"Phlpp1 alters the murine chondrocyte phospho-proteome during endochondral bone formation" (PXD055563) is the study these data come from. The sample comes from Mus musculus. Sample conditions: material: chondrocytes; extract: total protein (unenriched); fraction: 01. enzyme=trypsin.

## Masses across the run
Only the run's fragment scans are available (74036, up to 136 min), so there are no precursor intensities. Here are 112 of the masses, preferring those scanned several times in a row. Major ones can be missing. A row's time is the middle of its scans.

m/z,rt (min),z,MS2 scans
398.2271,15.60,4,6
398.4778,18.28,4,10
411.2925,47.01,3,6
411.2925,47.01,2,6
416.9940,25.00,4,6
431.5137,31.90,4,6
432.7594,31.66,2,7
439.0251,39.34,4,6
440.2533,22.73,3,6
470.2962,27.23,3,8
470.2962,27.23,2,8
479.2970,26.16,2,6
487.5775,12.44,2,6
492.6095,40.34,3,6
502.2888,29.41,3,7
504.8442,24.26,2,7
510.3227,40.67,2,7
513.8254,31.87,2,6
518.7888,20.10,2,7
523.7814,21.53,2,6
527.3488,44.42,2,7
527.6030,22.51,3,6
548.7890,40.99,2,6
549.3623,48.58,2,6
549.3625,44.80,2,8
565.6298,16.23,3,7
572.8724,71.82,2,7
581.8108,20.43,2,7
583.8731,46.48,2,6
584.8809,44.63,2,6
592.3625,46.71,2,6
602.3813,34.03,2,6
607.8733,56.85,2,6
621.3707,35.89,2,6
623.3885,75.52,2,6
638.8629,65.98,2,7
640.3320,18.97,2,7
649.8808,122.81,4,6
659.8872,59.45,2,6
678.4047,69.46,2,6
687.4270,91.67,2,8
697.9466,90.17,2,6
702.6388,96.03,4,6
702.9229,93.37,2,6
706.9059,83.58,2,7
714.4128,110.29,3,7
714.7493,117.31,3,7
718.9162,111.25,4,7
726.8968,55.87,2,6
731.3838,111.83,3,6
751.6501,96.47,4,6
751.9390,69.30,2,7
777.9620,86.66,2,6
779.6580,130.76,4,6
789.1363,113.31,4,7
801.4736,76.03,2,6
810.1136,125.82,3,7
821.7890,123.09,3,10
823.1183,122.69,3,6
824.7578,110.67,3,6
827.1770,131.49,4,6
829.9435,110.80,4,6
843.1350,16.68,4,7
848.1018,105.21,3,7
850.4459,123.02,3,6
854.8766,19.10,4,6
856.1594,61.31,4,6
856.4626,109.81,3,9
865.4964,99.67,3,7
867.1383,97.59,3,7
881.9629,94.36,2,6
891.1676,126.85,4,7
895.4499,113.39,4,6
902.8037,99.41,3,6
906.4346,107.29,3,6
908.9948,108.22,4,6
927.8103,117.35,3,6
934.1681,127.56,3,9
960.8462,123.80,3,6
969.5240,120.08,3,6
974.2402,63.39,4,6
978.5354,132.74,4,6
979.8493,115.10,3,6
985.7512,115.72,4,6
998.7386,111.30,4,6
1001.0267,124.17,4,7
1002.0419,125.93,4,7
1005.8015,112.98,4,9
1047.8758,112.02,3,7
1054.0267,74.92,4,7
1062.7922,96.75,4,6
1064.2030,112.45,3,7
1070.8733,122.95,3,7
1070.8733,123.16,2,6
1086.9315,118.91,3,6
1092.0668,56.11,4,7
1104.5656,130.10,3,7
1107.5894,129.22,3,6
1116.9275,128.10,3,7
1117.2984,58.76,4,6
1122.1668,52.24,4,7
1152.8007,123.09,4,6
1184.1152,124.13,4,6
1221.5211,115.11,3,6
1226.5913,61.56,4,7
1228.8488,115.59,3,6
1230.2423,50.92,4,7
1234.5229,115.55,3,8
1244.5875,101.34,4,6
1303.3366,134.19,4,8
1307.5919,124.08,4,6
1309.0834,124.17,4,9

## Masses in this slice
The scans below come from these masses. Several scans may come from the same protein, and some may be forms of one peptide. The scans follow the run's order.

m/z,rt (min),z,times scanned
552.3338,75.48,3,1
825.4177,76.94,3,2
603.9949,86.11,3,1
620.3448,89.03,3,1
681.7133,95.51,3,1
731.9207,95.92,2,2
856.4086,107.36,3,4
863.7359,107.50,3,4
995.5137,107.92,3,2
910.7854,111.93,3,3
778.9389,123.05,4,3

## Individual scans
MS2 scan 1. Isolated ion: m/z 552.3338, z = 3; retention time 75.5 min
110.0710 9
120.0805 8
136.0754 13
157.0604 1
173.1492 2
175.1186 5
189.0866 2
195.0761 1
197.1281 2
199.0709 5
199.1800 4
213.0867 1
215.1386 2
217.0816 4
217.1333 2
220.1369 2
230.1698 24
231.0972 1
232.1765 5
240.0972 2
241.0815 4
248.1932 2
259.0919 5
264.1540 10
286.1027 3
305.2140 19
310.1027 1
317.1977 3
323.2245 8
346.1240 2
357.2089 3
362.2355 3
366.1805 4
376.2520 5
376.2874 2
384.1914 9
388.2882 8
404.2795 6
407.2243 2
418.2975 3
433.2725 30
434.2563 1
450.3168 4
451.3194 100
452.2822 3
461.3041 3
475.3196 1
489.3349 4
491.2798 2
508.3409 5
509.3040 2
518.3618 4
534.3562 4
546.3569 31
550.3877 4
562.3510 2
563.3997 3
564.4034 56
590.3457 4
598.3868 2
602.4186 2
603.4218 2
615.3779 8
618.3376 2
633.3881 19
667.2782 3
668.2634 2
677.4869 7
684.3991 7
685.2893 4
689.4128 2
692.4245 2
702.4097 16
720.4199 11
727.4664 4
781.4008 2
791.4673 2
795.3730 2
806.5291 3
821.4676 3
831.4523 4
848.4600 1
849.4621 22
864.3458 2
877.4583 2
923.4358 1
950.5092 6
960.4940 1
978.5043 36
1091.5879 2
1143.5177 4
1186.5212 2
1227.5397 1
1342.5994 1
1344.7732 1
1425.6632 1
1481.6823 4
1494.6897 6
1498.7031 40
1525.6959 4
Fragment annotation: 189.0866 SE-28 internal, 199.0709 SE-18 internal, 217.0816 SE internal, 231.0972 EE-28 internal, 241.0815 EE-18 internal, 259.0919 EE internal, 305.2140 intact tag, 346.1240 SEE internal, 362.2355 b1, 433.2725 b2, 451.3194 y1, 518.3618 a3, 546.3569 b3, 564.4034 y2, 615.3779 b4-18, 633.3881 b4, 677.4869 y3, 692.4245 a5, 702.4097 b5-18, 720.4199 b5, 806.5291 y4, 821.4676 a6, 831.4523 b6-18, 849.4621 b6, 950.5092 a7, 960.4940 b7-18, 978.5043 b7, 1091.5879 b8
Plausible peptides:
* [+304.2071]-GAISSEEIIK[+304.2071], secure
Source protein: Mediator of RNA polymerase II transcription subunit 4 (Med4, Q9CQA5)

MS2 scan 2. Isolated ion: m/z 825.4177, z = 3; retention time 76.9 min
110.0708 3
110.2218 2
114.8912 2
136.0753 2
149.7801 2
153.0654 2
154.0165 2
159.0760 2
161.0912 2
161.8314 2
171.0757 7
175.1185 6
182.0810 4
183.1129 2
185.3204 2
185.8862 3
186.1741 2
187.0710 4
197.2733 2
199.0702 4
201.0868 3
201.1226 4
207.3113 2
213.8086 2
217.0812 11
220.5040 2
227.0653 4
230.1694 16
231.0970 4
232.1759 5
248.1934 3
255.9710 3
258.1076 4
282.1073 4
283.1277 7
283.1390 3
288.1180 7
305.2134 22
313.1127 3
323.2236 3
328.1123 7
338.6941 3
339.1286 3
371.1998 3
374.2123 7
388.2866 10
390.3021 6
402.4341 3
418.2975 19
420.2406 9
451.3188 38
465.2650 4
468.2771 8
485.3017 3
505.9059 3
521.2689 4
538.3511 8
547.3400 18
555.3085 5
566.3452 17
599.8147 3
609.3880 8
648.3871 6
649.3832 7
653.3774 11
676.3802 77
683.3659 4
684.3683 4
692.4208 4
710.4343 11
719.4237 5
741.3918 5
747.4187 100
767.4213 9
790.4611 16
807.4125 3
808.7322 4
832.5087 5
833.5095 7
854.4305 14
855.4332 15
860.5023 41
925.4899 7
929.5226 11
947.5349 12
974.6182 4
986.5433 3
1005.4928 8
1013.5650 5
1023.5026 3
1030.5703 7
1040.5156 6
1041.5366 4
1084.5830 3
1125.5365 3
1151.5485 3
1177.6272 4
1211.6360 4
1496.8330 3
Fragment annotation: 159.0760 TG internal, 183.1129 LS-18 internal, 187.0710 EG internal, 199.0702 DT-18 internal, 201.0868 EA internal, 201.1226 LS internal, 217.0812 DT internal, 231.0970 TE internal, 258.1076 EGA internal, 288.1180 TEG internal, 305.2134 intact tag, 390.3021 a1, 418.2975 b1, 451.3188 y1, 547.3400 b2, 566.3452 y2, 648.3871 a3, 653.3774 y3, 676.3802 b3, 719.4237 a4, 747.4187 b4, 767.4213 y4, 807.4125 y5-17, 832.5087 a5, 860.5023 b5, 925.4899 y6, 929.5226 b6-18, 947.5349 b6, 1030.5703 b7-18, 1040.5156 y7, 1151.5485 y8-18, 1177.6272 b8
Plausible peptides:
* [+304.2071]-LEEALSTEGAEDTGNSDK[+304.2071], secure
Source protein: Protein phosphatase 1G (Ppm1g, Q61074)

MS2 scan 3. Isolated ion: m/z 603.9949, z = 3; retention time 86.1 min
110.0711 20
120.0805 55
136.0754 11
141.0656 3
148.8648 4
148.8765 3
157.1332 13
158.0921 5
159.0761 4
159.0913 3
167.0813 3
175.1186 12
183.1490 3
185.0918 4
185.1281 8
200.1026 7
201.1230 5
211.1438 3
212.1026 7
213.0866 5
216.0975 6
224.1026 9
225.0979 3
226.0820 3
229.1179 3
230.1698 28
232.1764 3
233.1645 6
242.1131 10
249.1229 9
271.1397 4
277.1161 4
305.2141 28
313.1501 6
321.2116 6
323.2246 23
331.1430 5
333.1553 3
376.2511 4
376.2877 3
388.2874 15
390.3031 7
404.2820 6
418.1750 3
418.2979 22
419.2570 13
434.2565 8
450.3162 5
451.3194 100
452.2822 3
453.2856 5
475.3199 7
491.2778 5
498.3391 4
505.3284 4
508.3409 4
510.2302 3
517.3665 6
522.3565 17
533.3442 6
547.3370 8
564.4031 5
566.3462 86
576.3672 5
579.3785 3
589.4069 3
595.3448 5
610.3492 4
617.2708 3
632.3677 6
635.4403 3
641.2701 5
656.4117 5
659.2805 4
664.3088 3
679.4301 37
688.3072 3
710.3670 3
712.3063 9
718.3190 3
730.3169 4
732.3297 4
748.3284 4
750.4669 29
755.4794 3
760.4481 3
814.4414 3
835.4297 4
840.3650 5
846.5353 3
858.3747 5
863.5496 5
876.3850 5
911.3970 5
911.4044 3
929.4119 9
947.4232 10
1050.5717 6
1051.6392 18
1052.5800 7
Fragment annotation: 141.0656 b2-18, 159.0761 b2, 242.1131 b3-18, 271.1397 AQA internal, 305.2141 intact tag, 313.1501 b4-18, 331.1430 QMA internal, 418.1750 ASQM internal, 451.3194 y1, 566.3462 y2, 659.2805 b7-18, 679.4301 y3, 730.3169 b8-18, 748.3284 b8, 750.4669 y4, 858.3747 b9-18, 863.5496 y5, 876.3850 b9, 929.4119 b10-18, 947.4232 b10
Plausible peptides:
* GTTASQMAQALALDK[+304.2071], secure
Source protein: Serpin B6 (Serpinb6, Q60854)

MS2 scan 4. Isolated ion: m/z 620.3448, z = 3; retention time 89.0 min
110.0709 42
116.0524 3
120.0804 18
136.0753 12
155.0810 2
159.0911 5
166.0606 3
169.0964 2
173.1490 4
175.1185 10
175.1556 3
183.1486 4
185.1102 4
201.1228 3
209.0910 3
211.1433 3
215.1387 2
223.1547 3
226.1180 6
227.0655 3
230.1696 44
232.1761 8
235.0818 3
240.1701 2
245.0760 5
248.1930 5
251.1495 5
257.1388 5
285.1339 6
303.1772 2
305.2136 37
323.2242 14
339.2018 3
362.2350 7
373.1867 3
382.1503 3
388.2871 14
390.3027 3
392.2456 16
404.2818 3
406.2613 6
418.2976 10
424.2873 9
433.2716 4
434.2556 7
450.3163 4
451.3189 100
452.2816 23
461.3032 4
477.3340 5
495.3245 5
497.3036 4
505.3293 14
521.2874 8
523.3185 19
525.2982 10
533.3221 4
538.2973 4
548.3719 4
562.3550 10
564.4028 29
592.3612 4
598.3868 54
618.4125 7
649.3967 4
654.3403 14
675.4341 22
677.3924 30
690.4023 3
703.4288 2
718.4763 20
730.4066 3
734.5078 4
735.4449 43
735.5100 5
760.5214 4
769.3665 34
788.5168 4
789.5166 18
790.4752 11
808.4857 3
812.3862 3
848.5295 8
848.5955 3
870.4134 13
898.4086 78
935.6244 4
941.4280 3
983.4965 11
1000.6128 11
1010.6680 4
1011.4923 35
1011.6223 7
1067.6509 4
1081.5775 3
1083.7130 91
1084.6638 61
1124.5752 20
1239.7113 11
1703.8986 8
Fragment annotation: 110.0709 immonium H, 120.0804 immonium F, 136.0753 immonium Y, 305.2136 intact tag, 362.2350 b1, 451.3189 y1, 497.3036 a2, 525.2982 b2, 598.3868 y2, 654.3403 b3, 735.4449 y3, 769.3665 b4, 848.5295 y4, 870.4134 a5, 898.4086 b5, 983.4965 a6, 1011.4923 b6, 1124.5752 b7
Plausible peptides:
* [+304.2071]-GYEDEILHFK[+304.2071], secure
Source protein: DNA repair protein RAD50 (Rad50, P70388)

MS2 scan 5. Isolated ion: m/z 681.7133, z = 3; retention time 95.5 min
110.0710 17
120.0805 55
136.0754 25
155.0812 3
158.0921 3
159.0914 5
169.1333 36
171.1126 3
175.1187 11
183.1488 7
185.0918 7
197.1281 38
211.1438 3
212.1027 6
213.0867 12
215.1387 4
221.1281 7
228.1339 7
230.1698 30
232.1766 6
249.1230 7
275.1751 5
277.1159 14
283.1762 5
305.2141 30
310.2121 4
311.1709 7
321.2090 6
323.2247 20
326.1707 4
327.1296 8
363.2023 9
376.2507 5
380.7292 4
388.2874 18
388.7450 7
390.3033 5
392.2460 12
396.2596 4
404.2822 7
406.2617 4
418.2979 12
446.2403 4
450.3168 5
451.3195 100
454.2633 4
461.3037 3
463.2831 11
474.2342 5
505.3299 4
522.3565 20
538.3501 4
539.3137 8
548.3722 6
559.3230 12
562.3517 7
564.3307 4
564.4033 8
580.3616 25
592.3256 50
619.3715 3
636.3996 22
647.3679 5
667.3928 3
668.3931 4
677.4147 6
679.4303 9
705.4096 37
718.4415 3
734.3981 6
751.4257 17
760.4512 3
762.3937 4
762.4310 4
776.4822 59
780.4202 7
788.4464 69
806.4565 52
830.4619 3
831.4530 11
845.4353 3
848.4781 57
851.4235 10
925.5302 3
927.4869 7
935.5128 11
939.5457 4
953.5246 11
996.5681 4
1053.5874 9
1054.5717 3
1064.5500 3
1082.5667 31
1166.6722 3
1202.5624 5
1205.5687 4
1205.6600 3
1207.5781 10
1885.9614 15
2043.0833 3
Fragment annotation: 120.0805 immonium F, 183.1488 LP-28 internal, 185.0918 PD-28 internal, 197.1281 LT-18 internal, 211.1438 LP internal, 213.0867 PD internal, 215.1387 LT internal, 221.1281 TF-28 internal, 249.1230 TF internal, 277.1159 FE internal, 305.2141 intact tag, 326.1707 LPD internal, 327.1296 PDN internal, 392.2460 b1, 451.3195 y1, 463.2831 b2, 505.3299 y2-17, 522.3565 y2, 564.3307 a3, 592.3256 b3, 619.3715 y3-17, 636.3996 y3, 677.4147 a4, 705.4096 b4, 734.3981 y4-17, 751.4257 y4, 788.4464 b5-18, 806.4565 b5, 830.4619 y5-18, 831.4530 y5-17, 848.4781 y5, 925.5302 a6, 935.5128 b6-18, 953.5246 b6, 1054.5717 a7, 1064.5500 b7-18, 1082.5667 b7
Plausible peptides:
* [+304.2071]-SAELTFELPDNAK[+304.2071], secure
Source protein: Transmembrane emp24 domain-containing protein 3 (Tmed3, Q78IS1)

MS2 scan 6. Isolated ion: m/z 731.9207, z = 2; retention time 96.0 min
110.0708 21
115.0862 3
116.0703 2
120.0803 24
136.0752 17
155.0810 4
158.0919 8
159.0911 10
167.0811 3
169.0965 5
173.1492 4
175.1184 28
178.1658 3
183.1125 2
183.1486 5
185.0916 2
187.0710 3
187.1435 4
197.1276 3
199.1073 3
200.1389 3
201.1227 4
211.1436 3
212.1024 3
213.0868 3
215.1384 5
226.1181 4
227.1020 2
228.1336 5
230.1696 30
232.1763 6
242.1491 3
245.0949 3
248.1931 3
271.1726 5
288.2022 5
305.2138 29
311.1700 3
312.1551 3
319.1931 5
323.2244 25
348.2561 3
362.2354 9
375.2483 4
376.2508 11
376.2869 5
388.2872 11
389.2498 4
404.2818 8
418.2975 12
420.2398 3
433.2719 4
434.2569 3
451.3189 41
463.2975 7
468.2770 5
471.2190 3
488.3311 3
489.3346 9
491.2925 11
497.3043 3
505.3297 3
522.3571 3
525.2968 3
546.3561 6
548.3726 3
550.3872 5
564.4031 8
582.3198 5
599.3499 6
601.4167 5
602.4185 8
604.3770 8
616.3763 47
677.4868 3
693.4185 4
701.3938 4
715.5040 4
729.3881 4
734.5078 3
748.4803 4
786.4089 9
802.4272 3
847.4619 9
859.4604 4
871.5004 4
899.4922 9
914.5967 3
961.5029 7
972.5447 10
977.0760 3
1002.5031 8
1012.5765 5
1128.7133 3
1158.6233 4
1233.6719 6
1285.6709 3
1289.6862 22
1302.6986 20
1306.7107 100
Fragment annotation: 158.0919 y1-17, 159.0911 immonium W, 175.1184 y1, 271.1726 y2-17, 288.2022 y2, 305.2138 intact tag, 389.2498 y3, 463.2975 a1, 471.2190 LQDN internal, 491.2925 b1, 599.3499 y5-17, 604.3770 b2, 616.3763 y5, 847.4619 b4, 859.4604 y7, 961.5029 b5, 972.5447 y8
Plausible peptides:
* [+304.2071]-WLQDNLTLR, secure
Source protein: DNA repair protein RAD50 (Rad50, P70388)

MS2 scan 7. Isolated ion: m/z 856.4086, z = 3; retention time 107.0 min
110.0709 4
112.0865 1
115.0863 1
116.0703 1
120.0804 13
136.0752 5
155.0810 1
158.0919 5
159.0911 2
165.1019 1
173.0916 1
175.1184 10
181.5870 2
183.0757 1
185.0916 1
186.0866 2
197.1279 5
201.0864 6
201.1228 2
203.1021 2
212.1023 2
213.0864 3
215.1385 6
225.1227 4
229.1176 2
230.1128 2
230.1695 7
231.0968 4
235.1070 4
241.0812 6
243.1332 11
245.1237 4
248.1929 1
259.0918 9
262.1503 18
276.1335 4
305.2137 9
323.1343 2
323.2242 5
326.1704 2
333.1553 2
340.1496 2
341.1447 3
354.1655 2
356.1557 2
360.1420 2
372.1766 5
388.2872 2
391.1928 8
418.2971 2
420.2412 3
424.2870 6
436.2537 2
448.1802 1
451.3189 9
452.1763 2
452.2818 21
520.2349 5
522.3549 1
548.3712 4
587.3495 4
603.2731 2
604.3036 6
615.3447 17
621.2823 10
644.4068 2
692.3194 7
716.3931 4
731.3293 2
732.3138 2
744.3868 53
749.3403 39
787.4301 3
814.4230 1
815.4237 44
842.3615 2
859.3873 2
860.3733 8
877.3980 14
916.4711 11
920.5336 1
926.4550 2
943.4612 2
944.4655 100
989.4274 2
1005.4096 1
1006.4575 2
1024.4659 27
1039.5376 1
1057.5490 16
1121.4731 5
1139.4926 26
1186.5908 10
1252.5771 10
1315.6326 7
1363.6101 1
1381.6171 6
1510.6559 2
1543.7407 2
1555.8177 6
Fragment annotation: 112.0865 immonium R-17, 120.0804 immonium F, 136.0752 immonium Y, 155.0810 AT-18 internal, 158.0919 y1-17, 173.0916 AT internal, 175.1184 y1, 183.0757 EA-18 internal, 186.0866 QG internal, 201.0864 EA internal, 201.1228 LD-28 internal, 203.1021 TE-28 internal, 212.1023 GAT-18 internal, 213.0864 TE-18 internal, 215.1385 EL-28 internal, 225.1227 EL-18 internal, 229.1176 LD internal, 230.1128 GAT internal, 231.0968 TE internal, 241.0812 EE-18 internal, 243.1332 EL internal, 245.1237 y2-17, 259.0918 EE internal, 262.1503 y2, 276.1335 FQ internal, 305.2137 intact tag, 333.1553 FQG internal, 354.1655 ELE-18 internal, 360.1420 TEE internal, 372.1766 ELE internal, 391.1928 y3, 424.2870 a1, 448.1802 DFQG internal, 452.2818 b1, 520.2349 y4, 587.3495 a2, 603.2731 y5-18, 615.3447 b2, 621.2823 y5, 692.3194 y6, 716.3931 a3, 731.3293 y7-18, 732.3138 y7-17, 744.3868 b3, 749.3403 y7, 787.4301 a4, 815.4237 b4, 859.3873 y8-18, 860.3733 y8-17, 877.3980 y8, 916.4711 a5, 926.4550 b5-18, 944.4655 b5, 1006.4575 y9-18, 1024.4659 y9, 1039.5376 b6-18, 1057.5490 b6, 1121.4731 y10-18, 1139.4926 y10, 1186.5908 b7, 1252.5771 y11, 1315.6326 b8, 1363.6101 y12-18, 1381.6171 y12, 1510.6559 y13, 1543.7407 b10
Plausible peptides:
* [+304.2071]-FYEAELEELDFQGATEESR, secure
Source protein: Serpin B6 (Serpinb6, Q60854)

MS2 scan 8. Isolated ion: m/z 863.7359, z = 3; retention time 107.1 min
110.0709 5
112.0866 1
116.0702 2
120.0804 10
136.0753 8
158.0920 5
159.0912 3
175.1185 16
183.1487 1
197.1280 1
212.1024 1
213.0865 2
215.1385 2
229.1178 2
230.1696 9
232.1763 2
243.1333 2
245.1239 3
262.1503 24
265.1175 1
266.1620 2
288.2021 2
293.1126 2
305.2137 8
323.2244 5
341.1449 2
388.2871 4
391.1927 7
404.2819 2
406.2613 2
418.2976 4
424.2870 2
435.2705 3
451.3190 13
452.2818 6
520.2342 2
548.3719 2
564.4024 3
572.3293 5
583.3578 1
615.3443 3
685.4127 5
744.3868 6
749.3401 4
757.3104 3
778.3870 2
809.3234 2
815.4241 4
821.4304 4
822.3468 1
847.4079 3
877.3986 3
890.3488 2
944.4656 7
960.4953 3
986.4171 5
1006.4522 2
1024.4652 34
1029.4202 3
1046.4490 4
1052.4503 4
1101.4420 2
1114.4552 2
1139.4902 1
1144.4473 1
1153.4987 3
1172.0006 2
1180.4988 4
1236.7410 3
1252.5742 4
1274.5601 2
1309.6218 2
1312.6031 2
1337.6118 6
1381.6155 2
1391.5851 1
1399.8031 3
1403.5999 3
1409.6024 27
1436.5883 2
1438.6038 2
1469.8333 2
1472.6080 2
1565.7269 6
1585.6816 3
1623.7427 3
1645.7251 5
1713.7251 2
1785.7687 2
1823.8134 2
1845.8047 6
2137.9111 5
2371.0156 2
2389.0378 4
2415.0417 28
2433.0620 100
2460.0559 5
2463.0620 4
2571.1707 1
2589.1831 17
Relative to scan 7, this peptide measures about 21.98 Da heavier. Recurring here: scan 7's y2, y3, y4, y7, y8, y9, y10 and y11. Moved by the same mass: scan 7's b8 to 1337.6118, b10 to 1565.7269, y12 to 1403.5999.
Fragment annotation: 112.0866 immonium R-17, 120.0804 immonium F, 136.0753 immonium Y, 158.0920 y1-17, 175.1185 y1, 245.1239 y2-17, 262.1503 y2, 305.2137 intact tag, 391.1927 y3, 424.2870 a1, 452.2818 b1, 520.2342 y4, 615.3443 b2, 744.3868 b3, 749.3401 y7, 815.4241 b4, 877.3986 y8, 944.4656 b5, 1006.4522 y9-18, 1024.4652 y9, 1139.4902 y10, 1252.5742 y11, 1309.6218 a8, 1337.6118 b8, 1403.5999 y12, 1565.7269 b10, 1645.7251 y14, 1823.8134 b12-17, 1845.8047 y16, 2137.9111 y18, 2589.1831 precursor
Plausible peptides:
* [+304.2071]-FYEAELEELDFQGATEESR and a sodium ion in place of a proton (+21.982 Da), position not fixed by the fragments, probable
Source protein: Serpin B6 (Serpinb6, Q60854)

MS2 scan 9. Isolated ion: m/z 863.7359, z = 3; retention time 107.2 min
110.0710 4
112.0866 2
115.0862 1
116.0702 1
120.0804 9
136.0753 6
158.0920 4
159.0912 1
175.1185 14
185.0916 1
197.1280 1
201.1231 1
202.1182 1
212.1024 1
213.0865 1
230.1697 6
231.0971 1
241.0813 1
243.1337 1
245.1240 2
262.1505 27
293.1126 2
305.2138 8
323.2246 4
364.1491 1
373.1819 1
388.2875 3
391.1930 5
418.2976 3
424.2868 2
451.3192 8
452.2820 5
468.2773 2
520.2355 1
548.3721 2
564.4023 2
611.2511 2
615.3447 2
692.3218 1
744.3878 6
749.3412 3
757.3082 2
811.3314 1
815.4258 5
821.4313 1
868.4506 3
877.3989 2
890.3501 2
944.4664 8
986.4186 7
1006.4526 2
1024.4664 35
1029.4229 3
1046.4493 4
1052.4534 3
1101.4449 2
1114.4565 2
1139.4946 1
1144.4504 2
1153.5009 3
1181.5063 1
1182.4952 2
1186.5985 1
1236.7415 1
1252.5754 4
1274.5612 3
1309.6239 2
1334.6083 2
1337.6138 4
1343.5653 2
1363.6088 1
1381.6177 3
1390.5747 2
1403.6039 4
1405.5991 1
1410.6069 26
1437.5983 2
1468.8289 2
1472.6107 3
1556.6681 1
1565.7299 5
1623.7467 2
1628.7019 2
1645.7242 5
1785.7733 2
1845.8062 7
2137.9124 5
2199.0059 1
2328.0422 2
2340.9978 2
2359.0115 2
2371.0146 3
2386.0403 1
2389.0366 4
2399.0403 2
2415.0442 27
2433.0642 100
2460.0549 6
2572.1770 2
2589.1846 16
The same precursor as scan 8 and at about the same time. Shared peaks include scan 8's y8, y9, y10, y11, y12, y14, y16 and y18.
Fragment annotation: 112.0866 immonium R-17, 120.0804 immonium F, 136.0753 immonium Y, 158.0920 y1-17, 175.1185 y1, 213.0865 TE-18 internal, 231.0971 TE internal, 243.1337 EL internal, 245.1240 y2-17, 262.1505 y2, 293.1126 YE internal, 305.2138 intact tag, 364.1491 YEA internal, 373.1819 y3-18, 391.1930 y3, 424.2868 a1, 452.2820 b1, 520.2355 y4, 615.3447 b2, 692.3218 y6, 744.3878 b3, 749.3412 y7, 815.4258 b4, 877.3989 y8, 944.4664 b5, 1006.4526 y9-18, 1024.4664 y9, 1139.4946 y10, 1186.5985 b7, 1252.5754 y11, 1309.6239 a8, 1337.6138 b8, 1403.6039 y12, 1565.7299 b10, 1628.7019 y14-17, 1645.7242 y14, 1845.8062 y16, 2137.9124 y18, 2199.0059 b16, 2328.0422 b17, 2589.1846 precursor
Plausible peptides:
* [+304.2071]-FYEAELEELDFQGATEESR with a sodium ion in place of a proton (+21.982 Da); the site is not settled, probable
Source protein: Serpin B6 (Serpinb6, Q60854)

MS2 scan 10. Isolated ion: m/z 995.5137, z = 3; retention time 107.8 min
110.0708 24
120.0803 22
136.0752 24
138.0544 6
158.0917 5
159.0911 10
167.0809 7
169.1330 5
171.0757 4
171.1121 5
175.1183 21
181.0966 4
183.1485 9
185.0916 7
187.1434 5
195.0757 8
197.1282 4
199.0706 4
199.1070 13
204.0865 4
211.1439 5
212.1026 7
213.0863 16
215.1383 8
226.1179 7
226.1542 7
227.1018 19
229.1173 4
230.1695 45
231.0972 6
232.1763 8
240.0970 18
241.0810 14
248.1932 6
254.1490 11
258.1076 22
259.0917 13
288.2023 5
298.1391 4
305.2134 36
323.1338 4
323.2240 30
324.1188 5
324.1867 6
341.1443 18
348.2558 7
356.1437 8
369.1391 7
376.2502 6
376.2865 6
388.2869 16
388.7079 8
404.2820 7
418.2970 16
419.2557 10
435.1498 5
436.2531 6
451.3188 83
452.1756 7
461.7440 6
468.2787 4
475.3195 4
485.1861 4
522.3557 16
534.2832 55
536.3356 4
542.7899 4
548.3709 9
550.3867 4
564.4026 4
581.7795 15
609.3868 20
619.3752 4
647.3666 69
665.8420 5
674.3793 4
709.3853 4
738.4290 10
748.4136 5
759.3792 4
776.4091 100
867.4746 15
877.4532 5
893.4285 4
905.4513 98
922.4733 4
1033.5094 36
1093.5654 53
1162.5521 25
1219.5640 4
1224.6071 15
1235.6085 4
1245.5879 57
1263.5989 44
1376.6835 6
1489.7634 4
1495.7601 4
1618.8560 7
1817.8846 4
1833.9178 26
Fragment annotation: 171.1121 LG internal, 187.1434 TL-28 internal, 197.1282 TL-18 internal, 199.1070 PE-28 internal, 213.0863 ET-18 internal, 215.1383 TL internal, 227.1018 PE internal, 229.1173 DI internal, 231.0972 ET internal, 240.0970 EQ-18 internal, 241.0810 EE-18 internal, 258.1076 EQ internal, 259.0917 EE internal, 305.2134 intact tag, 356.1437 PEE internal, 419.2557 b1, 451.3188 y1, 485.1861 PEEE internal, 522.3557 y2, 534.2832 b2, 609.3868 y3, 619.3752 a3, 647.3666 b3, 738.4290 y4, 748.4136 a4, 759.3792 b4-17, 776.4091 b4, 867.4746 y5, 877.4532 a5, 905.4513 b5, 1033.5094 b6, 1093.5654 y7, 1162.5521 b7, 1224.6071 y8, 1235.6085 a8, 1245.5879 b8-18, 1263.5989 b8, 1376.6835 b9, 1489.7634 b10, 1495.7601 y11
Plausible peptides:
* [+304.2071]-NDIEEQETLLGTIMPEEESAK[+304.2071], secure
Source protein: DNA repair protein RAD50 (Rad50, P70388)

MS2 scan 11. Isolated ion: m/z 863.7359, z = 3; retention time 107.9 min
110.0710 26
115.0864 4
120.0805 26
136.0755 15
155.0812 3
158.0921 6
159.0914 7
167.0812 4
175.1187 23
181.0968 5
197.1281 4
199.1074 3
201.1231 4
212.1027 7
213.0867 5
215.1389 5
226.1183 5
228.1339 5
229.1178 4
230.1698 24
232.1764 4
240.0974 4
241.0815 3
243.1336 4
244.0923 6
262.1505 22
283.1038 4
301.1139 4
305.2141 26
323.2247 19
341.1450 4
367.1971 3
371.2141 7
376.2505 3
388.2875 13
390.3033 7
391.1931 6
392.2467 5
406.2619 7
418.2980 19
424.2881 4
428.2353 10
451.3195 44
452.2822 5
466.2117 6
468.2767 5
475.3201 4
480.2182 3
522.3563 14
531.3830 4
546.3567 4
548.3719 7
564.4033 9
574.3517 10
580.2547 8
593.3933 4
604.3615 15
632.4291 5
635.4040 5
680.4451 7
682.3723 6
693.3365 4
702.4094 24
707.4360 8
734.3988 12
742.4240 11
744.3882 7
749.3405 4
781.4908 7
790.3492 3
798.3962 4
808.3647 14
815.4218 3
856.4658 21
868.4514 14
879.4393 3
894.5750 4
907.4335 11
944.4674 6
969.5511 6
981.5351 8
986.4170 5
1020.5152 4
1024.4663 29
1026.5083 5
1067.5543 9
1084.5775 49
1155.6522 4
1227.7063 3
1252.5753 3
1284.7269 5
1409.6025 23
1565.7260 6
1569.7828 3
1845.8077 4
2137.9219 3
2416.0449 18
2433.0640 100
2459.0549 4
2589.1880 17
The same precursor as scan 8. A modification may sit on another residue here, which would move the fragments between the two sites. The peaks in common include that scan's y1, y2, y3, y7, y9, y11, y16 and y18.
Fragment annotation: 120.0805 immonium F, 136.0755 immonium Y, 158.0921 y1-17, 175.1187 y1, 262.1505 y2, 305.2141 intact tag, 391.1931 y3, 424.2881 a1, 452.2822 b1, 744.3882 b3, 749.3405 y7, 815.4218 b4, 944.4674 b5, 1024.4663 y9, 1252.5753 y11, 1565.7260 b10, 1845.8077 y16, 2137.9219 y18, 2589.1880 precursor
Plausible peptides:
* [+304.2071]-FYEAELEELDFQGATEESR plus a sodium ion in place of a proton (+21.982 Da), site not determined, probable
Source protein: Serpin B6 (Serpinb6, Q60854)

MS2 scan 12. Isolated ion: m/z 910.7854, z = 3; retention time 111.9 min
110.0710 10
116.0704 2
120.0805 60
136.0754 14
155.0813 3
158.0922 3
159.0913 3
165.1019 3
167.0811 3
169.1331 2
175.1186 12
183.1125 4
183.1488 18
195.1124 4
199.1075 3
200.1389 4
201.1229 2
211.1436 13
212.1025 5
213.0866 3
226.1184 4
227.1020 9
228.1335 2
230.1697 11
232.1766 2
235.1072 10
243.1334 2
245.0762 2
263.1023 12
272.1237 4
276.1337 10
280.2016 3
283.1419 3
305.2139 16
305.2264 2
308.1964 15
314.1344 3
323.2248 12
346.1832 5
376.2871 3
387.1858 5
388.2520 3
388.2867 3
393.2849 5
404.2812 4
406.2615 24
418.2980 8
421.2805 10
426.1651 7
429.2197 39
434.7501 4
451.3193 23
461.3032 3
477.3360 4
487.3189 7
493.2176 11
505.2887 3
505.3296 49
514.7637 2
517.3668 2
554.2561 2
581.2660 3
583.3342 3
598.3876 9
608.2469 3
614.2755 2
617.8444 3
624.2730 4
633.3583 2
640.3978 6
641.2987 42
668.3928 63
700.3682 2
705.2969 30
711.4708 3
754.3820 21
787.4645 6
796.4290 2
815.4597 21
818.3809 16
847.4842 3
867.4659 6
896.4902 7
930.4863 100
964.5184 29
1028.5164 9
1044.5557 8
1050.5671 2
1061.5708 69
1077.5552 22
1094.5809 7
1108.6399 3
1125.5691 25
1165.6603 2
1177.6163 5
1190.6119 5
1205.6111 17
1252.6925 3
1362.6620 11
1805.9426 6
Fragment annotation: 120.0805 immonium F, 136.0754 immonium Y, 158.0922 y1-17, 175.1186 y1, 183.1488 PI-28 internal, 195.1124 PP internal, 199.1075 EP-28 internal, 200.1389 QV-28 internal, 211.1436 PI internal, 213.0866 PD internal, 227.1020 EP internal, 228.1335 QV internal, 235.1072 FD-28 internal, 245.0762 DE internal, 263.1023 FD internal, 272.1237 VGD internal, 276.1337 FQ internal, 305.2139 intact tag, 308.1964 PPI internal, 346.1832 y3, 406.2615 b1, 421.2805 PPIL internal, 426.1651 YFD internal, 429.2197 y4-64, 477.3360 a2, 487.3189 b2-18, 493.2176 y4, 505.3296 b2, 514.7637 y9^2, 608.2469 y5, 633.3583 PPILPD internal, 640.3978 a3, 641.2987 y6-64, 668.3928 b3, 705.2969 y6, 754.3820 y7-64, 787.4645 a4, 815.4597 b4, 818.3809 y7, 867.4659 y8-64, 930.4863 b5, 964.5184 y9-64, 1028.5164 y9, 1061.5708 y10-64, 1077.5552 b6, 1125.5691 y10, 1177.6163 a7, 1190.6119 y11-64, 1205.6111 b7, 1362.6620 y13-64
Plausible peptides:
* [+304.2071]-TVYFDFQVGDEPPILPDM[+15.9949]GNR, secure
Source protein: Transmembrane emp24 domain-containing protein 3 (Tmed3, Q78IS1)

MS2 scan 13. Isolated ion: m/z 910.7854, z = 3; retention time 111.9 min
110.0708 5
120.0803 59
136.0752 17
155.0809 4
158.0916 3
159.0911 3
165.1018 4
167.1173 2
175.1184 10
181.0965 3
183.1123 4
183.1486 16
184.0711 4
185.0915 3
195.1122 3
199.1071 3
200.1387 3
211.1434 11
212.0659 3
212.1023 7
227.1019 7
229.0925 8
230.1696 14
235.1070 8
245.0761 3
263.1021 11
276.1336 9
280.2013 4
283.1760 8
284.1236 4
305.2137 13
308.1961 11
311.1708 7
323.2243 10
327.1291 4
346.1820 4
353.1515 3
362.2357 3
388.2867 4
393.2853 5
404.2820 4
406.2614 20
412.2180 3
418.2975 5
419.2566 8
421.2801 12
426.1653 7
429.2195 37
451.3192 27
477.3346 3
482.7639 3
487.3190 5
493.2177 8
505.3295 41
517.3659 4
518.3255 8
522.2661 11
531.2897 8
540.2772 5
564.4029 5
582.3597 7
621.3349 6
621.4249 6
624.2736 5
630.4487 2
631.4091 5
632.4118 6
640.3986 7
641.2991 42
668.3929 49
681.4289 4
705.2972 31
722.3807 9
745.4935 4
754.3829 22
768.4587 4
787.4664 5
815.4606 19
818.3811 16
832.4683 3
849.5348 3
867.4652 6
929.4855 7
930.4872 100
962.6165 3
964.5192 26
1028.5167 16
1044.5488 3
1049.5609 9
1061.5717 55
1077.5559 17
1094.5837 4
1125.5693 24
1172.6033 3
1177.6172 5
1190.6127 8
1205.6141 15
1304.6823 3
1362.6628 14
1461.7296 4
The same precursor as scan 12 and at about the same time. Shared peaks include that scan's b7, y1, y3, y4, y6, y7, y9 and y10.
Fragment annotation: 120.0803 immonium F, 136.0752 immonium Y, 158.0916 y1-17, 167.1173 PP-28 internal, 175.1184 y1, 183.1486 PI-28 internal, 195.1122 PP internal, 199.1071 EP-28 internal, 211.1434 PI internal, 227.1019 EP internal, 235.1070 FD-28 internal, 245.0761 DE internal, 263.1021 FD internal, 276.1336 FQ internal, 305.2137 intact tag, 308.1961 PPI internal, 346.1820 y3, 353.1515 y6^2, 406.2614 b1, 421.2801 PPIL internal, 426.1653 YFD internal, 429.2195 y4-64, 477.3346 a2, 487.3190 b2-18, 493.2177 y4, 505.3295 b2, 640.3986 a3, 641.2991 y6-64, 668.3929 b3, 705.2972 y6, 754.3829 y7-64, 787.4664 a4, 815.4606 b4, 818.3811 y7, 867.4652 y8-64, 930.4872 b5, 964.5192 y9-64, 1028.5167 y9, 1049.5609 a6, 1061.5717 y10-64, 1077.5559 b6, 1125.5693 y10, 1177.6172 a7, 1190.6127 y11-64, 1205.6141 b7, 1304.6823 b8, 1362.6628 y13-64, 1461.7296 y14-64
Plausible peptides:
* [+304.2071]-TVYFDFQVGDEPPILPDM[+15.9949]GNR, secure
Source protein: Transmembrane emp24 domain-containing protein 3 (Tmed3, Q78IS1)

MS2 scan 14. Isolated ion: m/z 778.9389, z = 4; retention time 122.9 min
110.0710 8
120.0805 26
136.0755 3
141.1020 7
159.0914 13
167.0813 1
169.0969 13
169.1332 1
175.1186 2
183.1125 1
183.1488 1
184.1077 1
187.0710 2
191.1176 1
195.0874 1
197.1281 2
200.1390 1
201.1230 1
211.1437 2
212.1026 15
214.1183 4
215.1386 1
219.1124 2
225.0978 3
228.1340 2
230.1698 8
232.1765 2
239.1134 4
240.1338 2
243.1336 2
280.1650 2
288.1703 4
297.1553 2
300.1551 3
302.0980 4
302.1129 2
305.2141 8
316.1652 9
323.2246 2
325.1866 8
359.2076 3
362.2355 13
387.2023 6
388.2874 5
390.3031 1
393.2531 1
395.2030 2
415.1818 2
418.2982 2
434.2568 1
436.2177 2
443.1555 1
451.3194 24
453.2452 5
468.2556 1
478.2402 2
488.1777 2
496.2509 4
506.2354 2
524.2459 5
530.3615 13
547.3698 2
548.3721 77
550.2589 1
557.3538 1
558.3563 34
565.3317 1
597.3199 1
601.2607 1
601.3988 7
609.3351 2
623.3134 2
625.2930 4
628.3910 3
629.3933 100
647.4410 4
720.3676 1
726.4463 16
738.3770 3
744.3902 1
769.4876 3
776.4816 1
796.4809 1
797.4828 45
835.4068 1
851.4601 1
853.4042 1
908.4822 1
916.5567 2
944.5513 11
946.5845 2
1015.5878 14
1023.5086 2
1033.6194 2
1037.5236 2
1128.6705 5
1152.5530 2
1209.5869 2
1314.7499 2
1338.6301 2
Fragment annotation: 110.0710 immonium H, 120.0805 immonium F, 141.1020 AP-28 internal, 159.0914 immonium W, 169.0969 AP internal, 169.1332 PV-28 internal, 187.0710 GE internal, 191.1176 AF-28 internal, 197.1281 PV internal, 215.1386 LT internal, 219.1124 AF internal, 225.0978 HS internal, 239.1134 TH internal, 240.1338 APA internal, 243.1336 EL internal, 300.1551 GEL internal, 302.0980 DGE internal, 302.1129 WD internal, 305.2141 intact tag, 316.1652 PAF internal, 362.2355 b1, 387.2023 APAF internal, 395.2030 HSGL internal, 415.1818 DGEL internal, 451.3194 y1, 488.1777 WDGE internal, 530.3615 a3, 548.3721 y2, 558.3563 b3, 601.3988 a4, 629.3933 b4, 647.4410 y3, 726.4463 b5, 769.4876 a6, 776.4816 y4, 797.4828 b6, 916.5567 a7, 944.5513 b7, 946.5845 y6, 1015.5878 b8, 1033.6194 y7, 1128.6705 b9, 1314.7499 b10
Plausible peptides:
* [+304.2071]-GPVAPAFALWDGELLTHSGLEVPK[+304.2071], secure
Source protein: SPRY domain-containing protein 4 (Spryd4, Q91WK1)

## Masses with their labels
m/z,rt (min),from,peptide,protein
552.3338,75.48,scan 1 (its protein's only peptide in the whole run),[+304.2071]-GAISSEEIIK[+304.2071],Med4 (rests on one peptide)
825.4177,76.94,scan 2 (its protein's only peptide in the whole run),[+304.2071]-LEEALSTEGAEDTGNSDK[+304.2071],Ppm1g (rests on one peptide)
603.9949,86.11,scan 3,GTTASQMAQALALDK[+304.2071],Serpinb6
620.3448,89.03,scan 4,[+304.2071]-GYEDEILHFK[+304.2071],Rad50
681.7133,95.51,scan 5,[+304.2071]-SAELTFELPDNAK[+304.2071],Tmed3
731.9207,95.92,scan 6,[+304.2071]-WLQDNLTLR,Rad50
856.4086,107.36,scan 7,[+304.2071]-FYEAELEELDFQGATEESR,Serpinb6
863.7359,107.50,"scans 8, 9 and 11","[+304.2071]-FYEAELEELDFQGATEESR and a sodium ion in place of a proton (+21.982 Da), position not fixed by the fragments",Serpinb6
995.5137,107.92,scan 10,[+304.2071]-NDIEEQETLLGTIMPEEESAK[+304.2071],Rad50
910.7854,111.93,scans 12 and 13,[+304.2071]-TVYFDFQVGDEPPILPDM[+15.9949]GNR,Tmed3
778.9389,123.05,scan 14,[+304.2071]-GPVAPAFALWDGELLTHSGLEVPK[+304.2071],Spryd4

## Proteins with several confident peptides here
- Scans 3, 7, 8, 9 and 11: 2 peptides of Serpin B6 (Serpinb6, Q60854). These scans cover residues 47-61 and 115-133 of its 378 residues.
- Scans 4, 6 and 10: 3 peptides of DNA repair protein RAD50 (Rad50, P70388). These scans cover residues 766-786, 1017-1025 and 1080-1089 of its 1312 residues.
- Scans 5, 12 and 13: 2 peptides of Transmembrane emp24 domain-containing protein 3 (Tmed3, Q78IS1). These scans cover residues 30-42 and 117-137 of its 221 residues.